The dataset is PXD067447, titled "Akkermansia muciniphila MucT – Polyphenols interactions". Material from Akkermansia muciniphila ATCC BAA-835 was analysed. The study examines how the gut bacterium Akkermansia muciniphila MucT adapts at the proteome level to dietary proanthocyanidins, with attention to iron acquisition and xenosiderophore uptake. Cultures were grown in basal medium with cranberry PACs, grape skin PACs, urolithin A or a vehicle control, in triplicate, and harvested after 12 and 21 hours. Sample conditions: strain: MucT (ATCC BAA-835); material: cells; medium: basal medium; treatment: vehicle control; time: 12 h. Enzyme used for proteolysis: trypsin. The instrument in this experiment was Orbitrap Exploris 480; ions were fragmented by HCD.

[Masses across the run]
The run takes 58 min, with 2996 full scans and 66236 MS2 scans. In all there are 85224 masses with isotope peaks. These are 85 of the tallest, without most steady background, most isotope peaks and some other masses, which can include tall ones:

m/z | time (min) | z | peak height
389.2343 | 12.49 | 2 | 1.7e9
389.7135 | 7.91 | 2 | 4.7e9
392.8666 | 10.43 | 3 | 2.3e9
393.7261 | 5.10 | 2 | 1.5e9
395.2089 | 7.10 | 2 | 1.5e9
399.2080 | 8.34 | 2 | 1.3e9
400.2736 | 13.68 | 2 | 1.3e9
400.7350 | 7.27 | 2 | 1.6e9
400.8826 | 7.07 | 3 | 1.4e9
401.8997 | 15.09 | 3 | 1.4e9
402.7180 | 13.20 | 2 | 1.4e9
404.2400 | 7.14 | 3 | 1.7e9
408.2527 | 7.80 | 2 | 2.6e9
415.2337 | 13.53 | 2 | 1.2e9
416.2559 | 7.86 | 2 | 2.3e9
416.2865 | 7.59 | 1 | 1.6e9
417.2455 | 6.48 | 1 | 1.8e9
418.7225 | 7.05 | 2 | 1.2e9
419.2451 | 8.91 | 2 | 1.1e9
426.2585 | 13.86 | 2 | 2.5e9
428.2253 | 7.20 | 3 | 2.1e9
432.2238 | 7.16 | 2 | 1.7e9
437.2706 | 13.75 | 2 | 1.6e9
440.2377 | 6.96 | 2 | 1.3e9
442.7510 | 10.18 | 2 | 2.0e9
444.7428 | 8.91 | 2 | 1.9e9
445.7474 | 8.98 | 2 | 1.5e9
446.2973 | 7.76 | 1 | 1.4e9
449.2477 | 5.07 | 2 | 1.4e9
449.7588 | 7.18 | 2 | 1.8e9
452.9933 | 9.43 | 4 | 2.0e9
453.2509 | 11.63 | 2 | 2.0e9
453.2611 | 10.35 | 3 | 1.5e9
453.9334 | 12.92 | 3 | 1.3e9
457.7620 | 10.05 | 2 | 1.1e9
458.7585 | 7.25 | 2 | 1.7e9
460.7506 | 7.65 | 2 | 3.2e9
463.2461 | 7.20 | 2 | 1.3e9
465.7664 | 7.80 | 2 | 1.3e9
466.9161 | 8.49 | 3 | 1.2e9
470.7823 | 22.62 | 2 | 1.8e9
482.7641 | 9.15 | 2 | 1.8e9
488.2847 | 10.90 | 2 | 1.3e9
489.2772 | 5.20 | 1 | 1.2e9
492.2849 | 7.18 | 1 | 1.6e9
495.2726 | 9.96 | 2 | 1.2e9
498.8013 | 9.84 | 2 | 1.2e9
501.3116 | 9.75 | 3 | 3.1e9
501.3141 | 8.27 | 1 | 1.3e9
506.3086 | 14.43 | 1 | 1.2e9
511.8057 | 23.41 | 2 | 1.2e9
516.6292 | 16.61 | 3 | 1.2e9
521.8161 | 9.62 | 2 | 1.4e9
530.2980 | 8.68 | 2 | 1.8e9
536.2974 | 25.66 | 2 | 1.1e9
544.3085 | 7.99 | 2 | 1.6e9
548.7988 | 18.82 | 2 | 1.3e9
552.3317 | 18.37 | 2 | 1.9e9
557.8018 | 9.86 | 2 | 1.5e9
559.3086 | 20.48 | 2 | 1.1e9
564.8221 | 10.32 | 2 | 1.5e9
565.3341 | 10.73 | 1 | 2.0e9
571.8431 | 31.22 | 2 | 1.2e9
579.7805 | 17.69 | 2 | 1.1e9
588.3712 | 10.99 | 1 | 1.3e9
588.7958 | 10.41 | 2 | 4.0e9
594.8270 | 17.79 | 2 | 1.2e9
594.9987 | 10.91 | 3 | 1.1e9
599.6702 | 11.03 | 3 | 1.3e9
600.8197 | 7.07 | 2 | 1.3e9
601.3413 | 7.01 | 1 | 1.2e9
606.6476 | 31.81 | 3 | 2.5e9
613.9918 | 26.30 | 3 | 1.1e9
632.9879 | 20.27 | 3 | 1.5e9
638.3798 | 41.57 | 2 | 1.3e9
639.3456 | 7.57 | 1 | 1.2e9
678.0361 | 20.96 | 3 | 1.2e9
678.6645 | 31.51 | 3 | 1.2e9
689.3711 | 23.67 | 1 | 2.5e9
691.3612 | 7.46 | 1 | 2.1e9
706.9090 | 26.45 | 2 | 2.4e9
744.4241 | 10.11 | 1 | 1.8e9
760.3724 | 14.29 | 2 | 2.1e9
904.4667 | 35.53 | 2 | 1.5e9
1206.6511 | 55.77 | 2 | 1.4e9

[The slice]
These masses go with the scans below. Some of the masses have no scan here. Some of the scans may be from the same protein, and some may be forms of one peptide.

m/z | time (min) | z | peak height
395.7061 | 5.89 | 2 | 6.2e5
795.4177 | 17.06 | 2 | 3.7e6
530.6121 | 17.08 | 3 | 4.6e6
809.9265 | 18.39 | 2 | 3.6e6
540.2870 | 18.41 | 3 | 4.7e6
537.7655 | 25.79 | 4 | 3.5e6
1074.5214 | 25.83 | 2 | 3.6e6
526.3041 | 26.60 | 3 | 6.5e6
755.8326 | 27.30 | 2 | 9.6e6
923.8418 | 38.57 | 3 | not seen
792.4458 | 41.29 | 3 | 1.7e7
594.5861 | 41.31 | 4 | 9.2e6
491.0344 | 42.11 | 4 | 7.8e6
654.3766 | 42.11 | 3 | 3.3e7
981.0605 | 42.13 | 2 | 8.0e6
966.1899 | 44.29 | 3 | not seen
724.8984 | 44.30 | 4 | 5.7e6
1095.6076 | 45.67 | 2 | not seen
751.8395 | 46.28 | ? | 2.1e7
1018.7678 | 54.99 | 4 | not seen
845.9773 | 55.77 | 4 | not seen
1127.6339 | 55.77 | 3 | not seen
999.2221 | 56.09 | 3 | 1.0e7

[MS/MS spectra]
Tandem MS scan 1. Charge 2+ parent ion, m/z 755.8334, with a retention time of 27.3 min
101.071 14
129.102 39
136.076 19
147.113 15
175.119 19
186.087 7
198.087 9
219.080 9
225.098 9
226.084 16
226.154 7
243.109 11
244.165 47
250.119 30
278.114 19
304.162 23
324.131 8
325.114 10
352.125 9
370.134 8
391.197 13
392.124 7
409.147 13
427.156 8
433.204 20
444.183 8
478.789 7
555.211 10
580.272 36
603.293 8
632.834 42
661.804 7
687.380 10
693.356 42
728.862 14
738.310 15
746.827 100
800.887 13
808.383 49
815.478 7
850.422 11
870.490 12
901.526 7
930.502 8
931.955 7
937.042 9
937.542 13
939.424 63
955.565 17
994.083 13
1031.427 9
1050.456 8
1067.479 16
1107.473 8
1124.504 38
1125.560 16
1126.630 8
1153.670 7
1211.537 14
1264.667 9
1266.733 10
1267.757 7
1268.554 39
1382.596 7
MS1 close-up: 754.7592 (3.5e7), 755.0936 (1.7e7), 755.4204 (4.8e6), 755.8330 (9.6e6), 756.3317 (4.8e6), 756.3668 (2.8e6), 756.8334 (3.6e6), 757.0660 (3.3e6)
Best candidate: QNGSGQMDLFEER, 0.99
From: DNA polymerase I (polA, B2UNN5)
Fragment ions:
175.119: y1
304.162: y2
433.204: y3
580.272: y4
693.356: y5
808.383: y6
939.424: y7
1067.479: y8
1124.504: y9
1211.537: y10
1268.554: y11
1382.596: y12
243.109: b2
444.183: b5
1050.456: y8-NH3
1107.473: y9-NH3
225.098: b2-H2O
226.084: b2-NH3
370.134: b4-NH3
427.156: b5-NH3
555.211: b6-NH3
101.071: a1
746.827: prec-H2O++
186.087: int(GQ)
Probably co-isolated: LSMRDPESDKYVGSPENWDKAEQALR (4+, m/z 756.12): b5 603.293, y6 687.380, y7 815.478, y8 930.502

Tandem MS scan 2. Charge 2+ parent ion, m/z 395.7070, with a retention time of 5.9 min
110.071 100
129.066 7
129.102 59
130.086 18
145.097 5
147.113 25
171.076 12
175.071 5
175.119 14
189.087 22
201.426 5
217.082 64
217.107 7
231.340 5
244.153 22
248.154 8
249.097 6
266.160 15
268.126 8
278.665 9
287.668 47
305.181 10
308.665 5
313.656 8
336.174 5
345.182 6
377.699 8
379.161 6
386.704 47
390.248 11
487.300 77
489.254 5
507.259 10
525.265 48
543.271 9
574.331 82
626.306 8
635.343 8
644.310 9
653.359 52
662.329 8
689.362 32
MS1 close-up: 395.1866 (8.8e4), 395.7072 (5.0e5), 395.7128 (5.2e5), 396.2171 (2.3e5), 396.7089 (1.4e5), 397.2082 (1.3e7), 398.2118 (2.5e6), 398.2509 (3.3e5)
Best candidate: TDSPSKR, 0.99
From: DNA polymerase I (polA, B2UNN5)
Fragment ions:
175.119: y1
390.248: y3
487.300: y4
244.153: y4++
574.331: y5
287.668: y5++
689.362: y6
345.182: y6++
217.082: b2
278.665: y5-H2O++
336.174: y6-H2O++
189.087: a2
386.704: prec-H2O++
Probably co-isolated: HKGYGTK (2+, m/z 395.71): y1 147.113, b2 266.160, y3 305.181, y5 525.265, b5 543.271, b6 644.310, y6 653.359

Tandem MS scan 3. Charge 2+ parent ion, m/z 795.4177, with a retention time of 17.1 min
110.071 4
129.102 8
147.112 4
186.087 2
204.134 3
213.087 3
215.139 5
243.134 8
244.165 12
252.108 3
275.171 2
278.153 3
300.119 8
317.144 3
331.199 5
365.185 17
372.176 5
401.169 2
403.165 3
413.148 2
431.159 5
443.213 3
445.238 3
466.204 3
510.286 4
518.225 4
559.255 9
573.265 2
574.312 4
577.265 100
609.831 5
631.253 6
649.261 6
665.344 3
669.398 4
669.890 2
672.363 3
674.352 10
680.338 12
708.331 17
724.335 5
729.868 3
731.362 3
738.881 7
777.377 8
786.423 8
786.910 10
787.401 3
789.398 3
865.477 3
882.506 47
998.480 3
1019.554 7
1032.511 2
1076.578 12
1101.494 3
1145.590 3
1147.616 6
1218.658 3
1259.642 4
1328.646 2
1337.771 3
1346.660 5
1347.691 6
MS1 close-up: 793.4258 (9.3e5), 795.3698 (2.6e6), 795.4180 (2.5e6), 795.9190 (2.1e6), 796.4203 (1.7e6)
Best candidate: IEEAAGHPLNLNSPK, 0.99
From: DNA polymerase I (polA, B2UNN5)
Fragment ions:
147.112: y1
244.165: y2
331.199: y3
445.238: y4
672.363: y6
882.506: y8
1019.554: y9
510.286: y9++
1076.578: y10
1147.616: y11
574.312: y11++
1218.658: y12
609.831: y12++
1347.691: y13
674.352: y13++
738.881: y14++
243.134: b2
372.176: b3
443.213: b4
708.331: b7
1032.511: b10
1145.590: b11
1259.642: b12
1346.660: b13
129.102: y1-H2O
865.477: y8-NH3
665.344: y13-H2O++
729.868: y14-H2O++
1328.646: b13-H2O
215.139: a2
680.338: a7
786.423: prec-H2O++
786.910: prec-NH3++
110.071: H immonium

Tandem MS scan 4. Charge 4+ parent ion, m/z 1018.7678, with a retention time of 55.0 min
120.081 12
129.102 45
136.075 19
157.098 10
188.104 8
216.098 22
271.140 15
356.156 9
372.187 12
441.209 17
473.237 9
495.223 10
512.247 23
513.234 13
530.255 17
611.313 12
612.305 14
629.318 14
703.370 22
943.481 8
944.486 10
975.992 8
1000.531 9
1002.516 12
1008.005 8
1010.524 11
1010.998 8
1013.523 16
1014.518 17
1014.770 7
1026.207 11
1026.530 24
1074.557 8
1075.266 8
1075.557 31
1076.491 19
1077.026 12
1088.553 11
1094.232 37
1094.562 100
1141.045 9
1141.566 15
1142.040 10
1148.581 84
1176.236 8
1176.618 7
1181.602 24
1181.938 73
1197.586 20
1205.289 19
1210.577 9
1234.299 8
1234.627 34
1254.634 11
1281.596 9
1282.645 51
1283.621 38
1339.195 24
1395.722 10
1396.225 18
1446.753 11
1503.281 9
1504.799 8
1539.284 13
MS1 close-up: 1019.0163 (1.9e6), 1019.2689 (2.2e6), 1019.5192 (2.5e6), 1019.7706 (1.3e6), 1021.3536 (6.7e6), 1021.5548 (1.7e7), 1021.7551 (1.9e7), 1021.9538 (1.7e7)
Best candidate: GVNTSAVYGFANTLLGILEHERPTHIAAC(pam)FDTSAPTAR, 0.35
From: DNA polymerase I (polA, B2UNN5), if the peptide is right
Fragment ions:
703.370: y7
1281.596: y12
943.481: y17++
1008.005: y18++
1141.045: y20++
1197.586: y21++
1282.645: y23++
1339.195: y24++
1395.722: y25++
1503.281: y27++
1002.516: y27+++
1026.207: y28+++
1094.232: y30+++
1148.581: y31+++
1181.602: y32+++
1205.289: y33+++
1234.299: y34+++
157.098: b2
271.140: b3
372.187: b4
530.255: b6
629.318: b7
1396.225: b26++
441.209: b5-H2O
512.247: b6-H2O
513.234: b6-NH3
611.313: b7-H2O
612.305: b7-NH3
129.102: a2
1014.518: prec-NH3++++
188.104: int(NT-CO)
216.098: int(NT)
120.081: F immonium
136.075: Y immonium
1014.770: prec-NH3++++ 13C
1094.562: y30+++ 13C
1181.938: y32+++ 13C

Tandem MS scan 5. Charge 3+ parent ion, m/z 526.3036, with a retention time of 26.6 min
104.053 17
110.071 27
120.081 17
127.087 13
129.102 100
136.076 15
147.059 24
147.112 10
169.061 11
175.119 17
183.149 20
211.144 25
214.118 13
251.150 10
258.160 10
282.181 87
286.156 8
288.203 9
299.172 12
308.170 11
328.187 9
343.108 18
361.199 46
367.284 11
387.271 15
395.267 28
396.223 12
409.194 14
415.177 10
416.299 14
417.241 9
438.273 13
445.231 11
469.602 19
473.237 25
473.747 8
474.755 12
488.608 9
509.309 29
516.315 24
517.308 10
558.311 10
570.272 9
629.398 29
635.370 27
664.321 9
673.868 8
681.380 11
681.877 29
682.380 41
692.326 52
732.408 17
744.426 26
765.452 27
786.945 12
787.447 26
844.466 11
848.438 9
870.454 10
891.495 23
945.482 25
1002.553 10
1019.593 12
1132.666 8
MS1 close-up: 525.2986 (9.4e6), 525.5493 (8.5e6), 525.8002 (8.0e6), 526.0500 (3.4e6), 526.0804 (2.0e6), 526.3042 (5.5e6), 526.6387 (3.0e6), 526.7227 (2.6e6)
Best candidate: IGHHLKFDLEVLR, 0.99
From: DNA polymerase I (polA, B2UNN5)
Fragment ions:
175.119: y1
288.203: y2
387.271: y3
516.315: y4
629.398: y5
744.426: y6
891.495: y7
1019.593: y8
1132.666: y9
635.370: y10++
469.602: y11+++
732.408: y12++
488.608: y12+++
308.170: b3
445.231: b4
558.311: b5
417.241: b7++
474.755: b8++
1002.553: y8-NH3
110.071: H immonium
120.081: F immonium

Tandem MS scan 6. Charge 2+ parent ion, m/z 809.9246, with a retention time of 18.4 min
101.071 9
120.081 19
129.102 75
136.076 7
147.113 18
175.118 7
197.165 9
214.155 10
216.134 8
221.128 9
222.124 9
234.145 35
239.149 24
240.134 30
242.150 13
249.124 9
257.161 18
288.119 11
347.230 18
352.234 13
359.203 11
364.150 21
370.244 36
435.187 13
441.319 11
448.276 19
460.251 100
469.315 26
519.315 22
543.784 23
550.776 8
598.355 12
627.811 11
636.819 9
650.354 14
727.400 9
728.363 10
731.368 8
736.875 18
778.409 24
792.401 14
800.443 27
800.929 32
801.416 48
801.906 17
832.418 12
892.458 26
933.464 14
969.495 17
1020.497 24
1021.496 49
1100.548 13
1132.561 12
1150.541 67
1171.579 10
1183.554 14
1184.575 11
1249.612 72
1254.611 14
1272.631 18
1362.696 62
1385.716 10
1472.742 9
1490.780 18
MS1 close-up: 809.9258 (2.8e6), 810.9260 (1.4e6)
Best candidate: KQIVEENGAMATLSK, 0.99
From: DNA polymerase I (polA, B2UNN5)
Fragment ions:
147.113: y1
234.145: y2
347.230: y3
448.276: y4
519.315: y5
650.354: y6
778.409: y8
892.458: y9
1021.496: y10
1150.541: y11
1249.612: y12
1362.696: y13
257.161: b2
370.244: b3
469.315: b4
598.355: b5
727.400: b6
969.495: b9
1100.548: b10
550.776: b10++
1171.579: b11
1272.631: b12
636.819: b12++
1385.716: b13
1472.742: b14
736.875: b14++
129.102: y1-H2O
216.134: y2-H2O
239.149: b2-H2O
240.134: b2-NH3
352.234: b3-H2O
1254.611: b12-H2O
627.811: b12-H2O++
728.363: b14-NH3++
441.319: a4
800.929: prec-H2O++
801.416: prec-NH3++
214.155: int(QI-CO)
242.150: int(QI)
101.071: Q immonium

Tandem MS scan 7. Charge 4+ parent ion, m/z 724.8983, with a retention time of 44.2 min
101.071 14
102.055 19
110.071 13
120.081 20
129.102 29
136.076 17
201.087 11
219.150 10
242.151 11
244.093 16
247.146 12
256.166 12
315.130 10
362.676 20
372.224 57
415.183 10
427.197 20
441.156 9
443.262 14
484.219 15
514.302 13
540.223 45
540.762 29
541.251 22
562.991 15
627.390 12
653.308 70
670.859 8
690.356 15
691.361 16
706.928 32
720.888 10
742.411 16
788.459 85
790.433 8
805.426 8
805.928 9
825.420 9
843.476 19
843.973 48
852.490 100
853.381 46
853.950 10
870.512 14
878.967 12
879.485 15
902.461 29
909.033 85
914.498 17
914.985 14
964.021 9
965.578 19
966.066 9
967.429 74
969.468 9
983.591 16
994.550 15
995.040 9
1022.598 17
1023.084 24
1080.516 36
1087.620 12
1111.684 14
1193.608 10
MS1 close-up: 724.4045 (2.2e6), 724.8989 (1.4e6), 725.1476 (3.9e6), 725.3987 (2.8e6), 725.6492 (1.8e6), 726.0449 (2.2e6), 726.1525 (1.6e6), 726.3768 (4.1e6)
Best candidate: HGMDVLAENLLQYSTIKLKDIAAPGAK, 0.99
From: DNA polymerase I (polA, B2UNN5)
Fragment ions:
372.224: y4
443.262: y5
514.302: y6
627.390: y7
742.411: y8
870.512: y9
983.591: y10
1111.684: y11
706.928: y14++
788.459: y15++
852.490: y16++
909.033: y17++
965.578: y18++
1022.598: y19++
441.156: b4
540.223: b5
653.308: b6
362.676: b7++
853.381: b8
427.197: b8++
967.429: b9
484.219: b9++
1080.516: b10
540.762: b10++
1193.608: b11
129.102: y1-H2O
843.476: y16-H2O++
843.973: y16-NH3++
201.087: int(AE)
242.151: int(LQ)
244.093: int(EN)
256.166: int(IAA)
315.130: int(AEN)
101.071: Q immonium
102.055: E immonium
110.071: H immonium
136.076: Y immonium

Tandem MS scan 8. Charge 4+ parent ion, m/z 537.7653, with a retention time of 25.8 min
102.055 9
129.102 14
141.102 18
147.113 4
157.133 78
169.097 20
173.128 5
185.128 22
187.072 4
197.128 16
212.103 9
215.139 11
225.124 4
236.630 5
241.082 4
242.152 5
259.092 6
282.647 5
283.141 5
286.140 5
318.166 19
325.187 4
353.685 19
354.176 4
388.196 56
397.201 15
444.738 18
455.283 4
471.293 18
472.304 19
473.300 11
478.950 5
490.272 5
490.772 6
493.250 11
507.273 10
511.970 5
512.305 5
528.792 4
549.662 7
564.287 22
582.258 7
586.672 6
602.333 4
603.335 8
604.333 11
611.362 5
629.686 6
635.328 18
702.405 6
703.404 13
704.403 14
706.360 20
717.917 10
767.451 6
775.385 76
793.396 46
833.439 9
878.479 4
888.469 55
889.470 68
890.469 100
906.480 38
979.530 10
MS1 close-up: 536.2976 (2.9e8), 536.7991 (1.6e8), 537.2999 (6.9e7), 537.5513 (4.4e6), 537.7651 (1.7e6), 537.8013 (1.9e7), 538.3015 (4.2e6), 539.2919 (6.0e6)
Best candidate: TVDDFRHEYIIADTPEAR, 0.60
From: DNA polymerase I (polA, B2UNN5), if the peptide is right
Fragment ions:
236.630: y4++
582.258: b9++
173.128: a2
102.055: E immonium

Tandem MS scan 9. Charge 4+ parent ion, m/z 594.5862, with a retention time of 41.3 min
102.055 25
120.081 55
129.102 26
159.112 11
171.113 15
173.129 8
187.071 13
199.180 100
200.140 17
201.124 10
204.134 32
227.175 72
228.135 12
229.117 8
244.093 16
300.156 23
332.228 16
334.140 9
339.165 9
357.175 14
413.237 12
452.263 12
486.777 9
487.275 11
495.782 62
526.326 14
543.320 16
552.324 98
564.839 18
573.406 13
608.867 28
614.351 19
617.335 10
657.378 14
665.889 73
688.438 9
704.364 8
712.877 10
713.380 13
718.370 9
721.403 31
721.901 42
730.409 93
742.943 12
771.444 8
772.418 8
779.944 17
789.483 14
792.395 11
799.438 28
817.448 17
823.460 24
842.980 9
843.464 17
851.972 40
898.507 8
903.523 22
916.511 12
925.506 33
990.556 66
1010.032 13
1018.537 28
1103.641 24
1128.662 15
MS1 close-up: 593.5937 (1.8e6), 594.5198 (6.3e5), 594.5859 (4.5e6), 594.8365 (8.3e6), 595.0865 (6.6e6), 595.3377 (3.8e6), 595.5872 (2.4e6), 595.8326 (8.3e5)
Best candidate: LLIGEFGSVENLLSNTDKLKGK, 0.99
From: DNA polymerase I (polA, B2UNN5)
Fragment ions:
204.134: y2
332.228: y3
573.406: y5
688.438: y6
789.483: y7
903.523: y8
452.263: y8++
990.556: y9
495.782: y9++
1103.641: y10
552.324: y10++
608.867: y11++
665.889: y12++
487.275: y13+++
779.944: y14++
823.460: y15++
851.972: y16++
925.506: y17++
617.335: y17+++
1018.537: y19++
227.175: b2
526.326: b5
730.409: b7
817.448: b8
916.511: b9
129.102: y1-H2O
486.777: y9-H2O++
543.320: y10-H2O++
657.378: y12-NH3++
721.403: y13-H2O++
721.901: y13-NH3++
843.464: y16-NH3++
1010.032: y19-NH3++
799.438: b8-H2O
898.507: b9-H2O
199.180: a2
171.113: int(IG)
173.129: int(LS-CO)
187.071: int(GE)
200.140: int(NL-CO)
201.124: int(LS)
228.135: int(NL)
229.117: int(VE)
244.093: int(EN)
300.156: int(IGE)
334.140: int(GEF)
339.165: int(ENL-H2O)
357.175: int(ENL)
413.237: int(LIGE)
102.055: E immonium
120.081: F immonium

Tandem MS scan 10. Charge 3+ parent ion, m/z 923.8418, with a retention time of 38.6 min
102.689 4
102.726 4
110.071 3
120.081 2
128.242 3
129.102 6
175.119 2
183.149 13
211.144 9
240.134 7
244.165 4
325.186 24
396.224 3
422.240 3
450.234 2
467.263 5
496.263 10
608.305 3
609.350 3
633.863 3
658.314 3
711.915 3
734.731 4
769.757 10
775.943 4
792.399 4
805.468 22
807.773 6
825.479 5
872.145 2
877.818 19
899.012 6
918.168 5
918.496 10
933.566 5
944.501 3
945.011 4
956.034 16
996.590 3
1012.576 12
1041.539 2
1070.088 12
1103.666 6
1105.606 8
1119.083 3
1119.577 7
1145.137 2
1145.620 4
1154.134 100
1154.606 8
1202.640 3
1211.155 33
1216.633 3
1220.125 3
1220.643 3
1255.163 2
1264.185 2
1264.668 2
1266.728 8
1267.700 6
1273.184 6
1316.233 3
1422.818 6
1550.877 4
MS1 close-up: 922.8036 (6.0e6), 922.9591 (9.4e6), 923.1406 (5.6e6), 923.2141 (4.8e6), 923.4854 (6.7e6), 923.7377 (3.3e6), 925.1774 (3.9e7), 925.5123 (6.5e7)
Best candidate: VGAIIDGLRERIEEAAGHPLNLNSPK, 0.60
From: DNA polymerase I (polA, B2UNN5), if the peptide is right
Fragment ions:
244.165: y2
1422.818: b13
711.915: b13++
944.501: b18++
1154.134: b22-H2O++
1154.606: b22-NH3++
1211.155: b23-H2O++
1255.163: b24-NH3++
129.102: a2
918.168: prec-NH3+++
325.186: int(PLN)
110.071: H immonium
918.496: prec-NH3+++ 13C
945.011: b18++ 13C

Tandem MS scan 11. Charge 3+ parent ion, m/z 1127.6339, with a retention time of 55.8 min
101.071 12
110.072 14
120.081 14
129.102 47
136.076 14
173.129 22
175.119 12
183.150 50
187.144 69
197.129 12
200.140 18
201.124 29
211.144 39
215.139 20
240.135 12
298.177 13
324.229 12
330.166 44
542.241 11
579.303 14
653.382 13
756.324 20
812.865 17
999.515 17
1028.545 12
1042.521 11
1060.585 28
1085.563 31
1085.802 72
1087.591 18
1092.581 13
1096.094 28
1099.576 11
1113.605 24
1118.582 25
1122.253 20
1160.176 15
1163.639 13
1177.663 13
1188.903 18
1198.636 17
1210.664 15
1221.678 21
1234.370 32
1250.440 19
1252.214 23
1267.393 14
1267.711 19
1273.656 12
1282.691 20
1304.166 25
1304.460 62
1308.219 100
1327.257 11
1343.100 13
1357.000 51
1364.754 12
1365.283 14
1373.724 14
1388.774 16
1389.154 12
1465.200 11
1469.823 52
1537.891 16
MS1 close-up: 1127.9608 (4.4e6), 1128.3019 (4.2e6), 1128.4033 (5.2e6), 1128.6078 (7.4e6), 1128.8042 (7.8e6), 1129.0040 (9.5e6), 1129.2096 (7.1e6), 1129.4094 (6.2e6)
Best candidate: TVELPLLPVLADMEFSGIRVLPESLEKASVK, 0.60
From: DNA polymerase I (polA, B2UNN5), if the peptide is right
Fragment ions:
1087.591: y10
1060.585: y19++
1308.219: y24++
1364.754: y25++
1469.823: y27++
201.124: b2
330.166: b3
653.382: b6
129.102: y1-H2O
173.129: a2
324.229: int(LPL)
120.081: F immonium

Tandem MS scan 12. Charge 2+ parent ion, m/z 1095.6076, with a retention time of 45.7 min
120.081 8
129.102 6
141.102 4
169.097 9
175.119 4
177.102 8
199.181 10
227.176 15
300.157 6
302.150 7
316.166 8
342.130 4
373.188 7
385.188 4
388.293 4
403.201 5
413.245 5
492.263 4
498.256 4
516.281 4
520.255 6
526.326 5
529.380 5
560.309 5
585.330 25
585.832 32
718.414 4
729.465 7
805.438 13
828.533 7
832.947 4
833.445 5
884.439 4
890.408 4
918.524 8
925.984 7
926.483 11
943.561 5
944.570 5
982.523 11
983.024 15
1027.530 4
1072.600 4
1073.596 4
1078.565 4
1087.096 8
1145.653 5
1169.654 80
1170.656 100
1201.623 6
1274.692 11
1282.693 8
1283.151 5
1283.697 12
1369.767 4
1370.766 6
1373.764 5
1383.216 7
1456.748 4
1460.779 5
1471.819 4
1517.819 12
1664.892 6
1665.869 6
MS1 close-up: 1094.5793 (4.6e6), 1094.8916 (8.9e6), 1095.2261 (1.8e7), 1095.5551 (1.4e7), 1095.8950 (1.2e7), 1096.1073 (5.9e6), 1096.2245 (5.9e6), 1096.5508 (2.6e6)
Relative to scan 9, the neutral mass is about 185.12 Da lighter. Recurring here: scan 9's b2 and b5. Shifted by that mass, divided by the ion's charge: that scan's y5 to 388.293 (y3 here), y8 to 718.414 (y6 here), y9 to 805.438 (y7 here), y10 to 918.524 (y8 here), y17++ to 832.947 (y15++ here).
Best candidate: LLIGEFGSVENLLSNTDKLK, 0.99
From: DNA polymerase I (polA, B2UNN5)
Fragment ions:
388.293: y3
718.414: y6
805.438: y7
918.524: y8
1145.653: y10
1274.692: y11
1373.764: y12
1460.779: y13
1517.819: y14
1664.892: y15
832.947: y15++
925.984: y17++
982.523: y18++
227.176: b2
526.326: b5
129.102: y1-H2O
1027.530: b10-H2O
199.181: a2
1087.096: prec-NH3++
300.157: int(IGE)
120.081: F immonium
833.445: y15++ 13C
926.483: y17++ 13C
983.024: y18++ 13C
Probably co-isolated: GFPAFSIYGKDVQDATDTSIPEDVAEKILR (3+, m/z 1094.89): y1 175.119, b3 302.150, b4 373.188, b5 520.255, y4 529.380, y6 729.465, y7 828.533, y8 943.561, y9 1072.600, y10 1169.654, y12 1369.767

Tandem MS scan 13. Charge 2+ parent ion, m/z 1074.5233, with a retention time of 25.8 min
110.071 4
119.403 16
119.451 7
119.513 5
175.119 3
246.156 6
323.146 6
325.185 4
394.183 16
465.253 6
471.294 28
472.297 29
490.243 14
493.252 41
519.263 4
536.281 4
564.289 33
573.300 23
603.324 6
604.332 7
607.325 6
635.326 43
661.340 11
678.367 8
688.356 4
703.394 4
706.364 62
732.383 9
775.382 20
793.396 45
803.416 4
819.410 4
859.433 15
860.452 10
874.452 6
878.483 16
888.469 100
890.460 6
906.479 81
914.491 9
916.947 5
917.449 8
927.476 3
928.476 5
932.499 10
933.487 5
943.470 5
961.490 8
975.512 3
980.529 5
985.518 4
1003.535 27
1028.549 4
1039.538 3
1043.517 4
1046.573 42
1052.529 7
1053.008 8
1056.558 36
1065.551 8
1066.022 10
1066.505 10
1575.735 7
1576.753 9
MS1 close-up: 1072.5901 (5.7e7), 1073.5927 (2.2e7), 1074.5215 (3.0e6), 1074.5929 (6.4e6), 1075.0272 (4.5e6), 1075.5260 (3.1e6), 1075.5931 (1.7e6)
Best candidate: TVDDFRHEYIIADTPEAR, 0.90
From: DNA polymerase I (polA, B2UNN5)
Fragment ions:
175.119: y1
246.156: y2
573.300: y5
985.518: y9
859.433: y14++
916.947: y15++
1575.735: b13
110.071: H immonium
917.449: y15++ 13C

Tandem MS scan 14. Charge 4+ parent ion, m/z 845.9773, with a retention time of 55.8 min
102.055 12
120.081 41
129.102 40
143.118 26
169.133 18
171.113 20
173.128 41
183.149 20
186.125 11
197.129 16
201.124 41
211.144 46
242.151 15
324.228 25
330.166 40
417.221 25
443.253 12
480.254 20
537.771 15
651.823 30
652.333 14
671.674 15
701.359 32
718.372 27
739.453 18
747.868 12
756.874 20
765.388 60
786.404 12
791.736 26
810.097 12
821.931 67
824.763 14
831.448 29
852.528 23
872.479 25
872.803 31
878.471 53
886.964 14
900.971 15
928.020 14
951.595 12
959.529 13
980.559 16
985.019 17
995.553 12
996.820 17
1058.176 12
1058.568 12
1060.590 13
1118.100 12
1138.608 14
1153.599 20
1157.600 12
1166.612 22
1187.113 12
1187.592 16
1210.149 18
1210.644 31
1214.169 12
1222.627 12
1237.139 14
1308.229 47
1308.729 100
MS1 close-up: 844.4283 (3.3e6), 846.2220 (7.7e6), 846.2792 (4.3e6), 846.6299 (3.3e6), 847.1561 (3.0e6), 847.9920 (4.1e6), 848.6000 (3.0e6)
Best candidate: TVELPLLPVLADMEFSGIRVLPESLEKASVK, 0.90
From: DNA polymerase I (polA, B2UNN5)
Fragment ions:
1060.590: y19++
1118.100: y20++
1153.599: y21++
1210.149: y22++
1308.229: y24++
872.479: y24+++
201.124: b2
330.166: b3
443.253: b4
129.102: y1-H2O
173.128: a2
324.228: int(LPL)
102.055: E immonium
120.081: F immonium
1210.644: y22++ 13C
1308.729: y24++ 13C

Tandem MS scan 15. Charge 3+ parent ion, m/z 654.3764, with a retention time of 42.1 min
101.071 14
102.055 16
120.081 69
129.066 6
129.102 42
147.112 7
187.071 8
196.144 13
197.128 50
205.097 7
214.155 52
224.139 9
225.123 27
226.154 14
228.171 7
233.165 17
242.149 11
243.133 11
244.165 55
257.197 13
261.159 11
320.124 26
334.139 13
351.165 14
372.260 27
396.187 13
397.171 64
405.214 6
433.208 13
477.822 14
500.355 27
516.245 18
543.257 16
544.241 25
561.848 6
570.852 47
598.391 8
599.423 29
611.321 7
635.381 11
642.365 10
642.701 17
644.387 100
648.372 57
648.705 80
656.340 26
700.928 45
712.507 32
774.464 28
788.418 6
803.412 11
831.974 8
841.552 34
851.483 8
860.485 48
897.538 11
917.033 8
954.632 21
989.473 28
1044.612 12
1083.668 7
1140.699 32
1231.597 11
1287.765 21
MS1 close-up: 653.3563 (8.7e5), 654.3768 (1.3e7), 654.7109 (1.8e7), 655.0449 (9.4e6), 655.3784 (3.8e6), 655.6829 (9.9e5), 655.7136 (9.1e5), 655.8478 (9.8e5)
Best candidate: QLGDFLFGELELVKKPK, 0.99
From: DNA polymerase I (polA, B2UNN5)
Fragment ions:
147.112: y1
244.165: y2
372.260: y3
500.355: y4
599.423: y5
712.507: y6
841.552: y7
954.632: y8
477.822: y8++
1083.668: y9
1140.699: y10
570.852: y10++
1287.765: y11
644.387: y11++
700.928: y12++
774.464: y13++
831.974: y14++
860.485: y15++
917.033: y16++
242.149: b2
129.102: y1-H2O
226.154: y2-H2O
561.848: y10-H2O++
635.381: y11-H2O++
851.483: y15-H2O++
224.139: b2-H2O
225.123: b2-NH3
396.187: b4-H2O
397.171: b4-NH3
543.257: b5-H2O
544.241: b5-NH3
656.340: b6-H2O
803.412: b7-H2O
989.473: b9-H2O
1231.597: b11-H2O
101.071: a1
214.155: a2
648.372: prec-H2O+++
648.705: prec-NH3+++
187.071: int(GE)
205.097: int(FG)
228.171: int(VK)
233.165: int(FL-CO)
243.133: int(EL)
257.197: int(KK)
261.159: int(FL)
320.124: int(GDF)
334.139: int(FGE)
433.208: int(LGDF)
102.055: E immonium
120.081: F immonium

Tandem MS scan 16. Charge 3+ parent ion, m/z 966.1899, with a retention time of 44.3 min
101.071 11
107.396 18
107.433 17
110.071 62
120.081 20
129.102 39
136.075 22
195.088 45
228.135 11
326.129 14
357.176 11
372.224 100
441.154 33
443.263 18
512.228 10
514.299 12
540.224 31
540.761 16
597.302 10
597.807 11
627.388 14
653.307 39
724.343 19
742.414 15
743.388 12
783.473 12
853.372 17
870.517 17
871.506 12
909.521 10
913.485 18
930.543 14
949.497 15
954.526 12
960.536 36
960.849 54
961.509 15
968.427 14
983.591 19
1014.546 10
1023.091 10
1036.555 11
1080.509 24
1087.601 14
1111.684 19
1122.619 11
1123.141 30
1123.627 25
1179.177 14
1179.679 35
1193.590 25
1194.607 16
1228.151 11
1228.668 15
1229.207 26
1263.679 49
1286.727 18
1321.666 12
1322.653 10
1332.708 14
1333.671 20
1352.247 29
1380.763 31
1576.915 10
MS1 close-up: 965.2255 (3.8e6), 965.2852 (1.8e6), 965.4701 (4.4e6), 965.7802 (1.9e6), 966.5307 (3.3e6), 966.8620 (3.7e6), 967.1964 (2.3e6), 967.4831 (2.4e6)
The same neutral mass as scan 7, in a different charge state and at about the same time. Shared peaks include scan 7's y4, y5, y6, y7, y8, y9, y10 and y11.
Best candidate: HGMDVLAENLLQYSTIKLKDIAAPGAK, 0.99
From: DNA polymerase I (polA, B2UNN5)
Fragment ions:
372.224: y4
443.263: y5
514.299: y6
627.388: y7
742.414: y8
870.517: y9
983.591: y10
1111.684: y11
1122.619: y21++
1179.177: y22++
195.088: b2
326.129: b3
441.154: b4
540.224: b5
653.307: b6
724.343: b7
1080.509: b10
540.761: b10++
1193.590: b11
597.302: b11++
1321.666: b12
129.102: y1-H2O
512.228: a5
228.135: int(NL)
357.176: int(ENL)
101.071: Q immonium
110.071: H immonium
136.075: Y immonium
597.807: b11++ 13C
1179.679: y22++ 13C

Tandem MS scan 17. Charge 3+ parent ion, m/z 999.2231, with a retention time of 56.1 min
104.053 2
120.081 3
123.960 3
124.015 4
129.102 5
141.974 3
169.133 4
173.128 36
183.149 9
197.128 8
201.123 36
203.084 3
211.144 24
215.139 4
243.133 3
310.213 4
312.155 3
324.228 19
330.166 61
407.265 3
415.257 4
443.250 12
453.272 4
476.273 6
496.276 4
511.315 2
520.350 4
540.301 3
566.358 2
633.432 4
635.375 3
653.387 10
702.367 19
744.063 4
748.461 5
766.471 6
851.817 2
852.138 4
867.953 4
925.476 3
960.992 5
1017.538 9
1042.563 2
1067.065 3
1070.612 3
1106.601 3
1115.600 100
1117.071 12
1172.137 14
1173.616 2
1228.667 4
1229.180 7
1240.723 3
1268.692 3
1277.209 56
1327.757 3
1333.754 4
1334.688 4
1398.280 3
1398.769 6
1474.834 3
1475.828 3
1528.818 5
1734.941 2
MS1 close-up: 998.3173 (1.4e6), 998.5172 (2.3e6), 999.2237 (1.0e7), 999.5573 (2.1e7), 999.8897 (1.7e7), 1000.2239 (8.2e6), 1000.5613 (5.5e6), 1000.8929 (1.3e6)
Relative to scan 14, the neutral mass is about 385.23 Da lighter. Shared peaks include that scan's b2, b3 and b4. Moved by the same mass, divided by the ion's charge: scan 14's y19++ to 867.953 (y15++ here), y20++ to 925.476 (y16++ here), y21++ to 960.992 (y17++ here), y22++ to 1017.538 (y18++ here), y24++ to 1115.600 (y20++ here).
Best candidate: TVELPLLPVLADMEFSGIRVLPESLEK, 0.99
From: DNA polymerase I (polA, B2UNN5)
Fragment ions:
476.273: y4
702.367: y6
1070.612: y9
1240.723: y11
1327.757: y12
1474.834: y13
1734.941: y15
867.953: y15++
925.476: y16++
960.992: y17++
1017.538: y18++
1067.065: y19++
1115.600: y20++
1172.137: y21++
1228.667: y22++
1277.209: y23++
1333.754: y24++
1398.280: y25++
201.123: b2
330.166: b3
443.250: b4
540.301: b5
653.387: b6
766.471: b7
129.102: y1-H2O
1106.601: y20-H2O++
1268.692: y23-NH3++
312.155: b3-H2O
635.375: b6-H2O
748.461: b7-H2O
173.128: a2
415.257: a4
169.133: int(PV-CO)
183.149: int(LP-CO)
197.128: int(PV)
211.144: int(LP)
215.139: int(EL-CO)
243.133: int(EL)
310.213: int(LPV)
324.228: int(LPL)
453.272: int(ELPL)
496.276: int(PVLAD)
520.350: int(PLLPV)
633.432: int(PLLPVL)
104.053: M immonium
120.081: F immonium
1229.180: y22++ 13C
1475.828: y13 13C

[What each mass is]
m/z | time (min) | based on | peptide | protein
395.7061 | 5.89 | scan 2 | TDSPSKR | polA
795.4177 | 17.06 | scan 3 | IEEAAGHPLNLNSPK | polA
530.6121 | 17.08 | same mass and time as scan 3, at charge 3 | IEEAAGHPLNLNSPK | polA
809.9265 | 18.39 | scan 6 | KQIVEENGAMATLSK | polA
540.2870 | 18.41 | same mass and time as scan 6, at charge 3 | KQIVEENGAMATLSK | polA
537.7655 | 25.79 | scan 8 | TVDDFRHEYIIADTPEAR (uncertain) | polA, if the peptide is right
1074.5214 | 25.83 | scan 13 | TVDDFRHEYIIADTPEAR | polA
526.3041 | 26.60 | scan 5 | IGHHLKFDLEVLR | polA
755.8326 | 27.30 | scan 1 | QNGSGQMDLFEER | polA
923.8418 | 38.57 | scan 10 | VGAIIDGLRERIEEAAGHPLNLNSPK (uncertain) | polA, if the peptide is right
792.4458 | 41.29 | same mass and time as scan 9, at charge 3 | LLIGEFGSVENLLSNTDKLKGK | polA
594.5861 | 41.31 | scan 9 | LLIGEFGSVENLLSNTDKLKGK | polA
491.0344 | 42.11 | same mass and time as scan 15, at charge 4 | QLGDFLFGELELVKKPK | polA
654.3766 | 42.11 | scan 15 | QLGDFLFGELELVKKPK | polA
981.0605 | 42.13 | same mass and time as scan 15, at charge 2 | QLGDFLFGELELVKKPK | polA
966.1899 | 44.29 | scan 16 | HGMDVLAENLLQYSTIKLKDIAAPGAK | polA
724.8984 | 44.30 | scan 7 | HGMDVLAENLLQYSTIKLKDIAAPGAK | polA
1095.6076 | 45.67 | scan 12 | LLIGEFGSVENLLSNTDKLK | polA
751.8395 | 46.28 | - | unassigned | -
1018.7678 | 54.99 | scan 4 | GVNTSAVYGFANTLLGILEHERPTHIAAC(pam)FDTSAPTAR (only a guess) | polA, if the peptide is right
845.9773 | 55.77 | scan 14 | TVELPLLPVLADMEFSGIRVLPESLEKASVK | polA
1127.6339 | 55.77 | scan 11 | TVELPLLPVLADMEFSGIRVLPESLEKASVK (uncertain) | polA, if the peptide is right
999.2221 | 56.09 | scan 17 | TVELPLLPVLADMEFSGIRVLPESLEK | polA

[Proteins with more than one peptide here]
- Scans 1, 2, 3, 5, 6, 7, 9, 12, 13, 14, 15, 16 and 17: 12 peptides of DNA polymerase I (polA, B2UNN5). These scans cover residues 2-8, 211-232, 234-248, 334-346, 350-367, 433-445, 471-497, 544-574 and 586-617 of its 945 residues. Scans 4, 8, 10 and 11 may belong here too.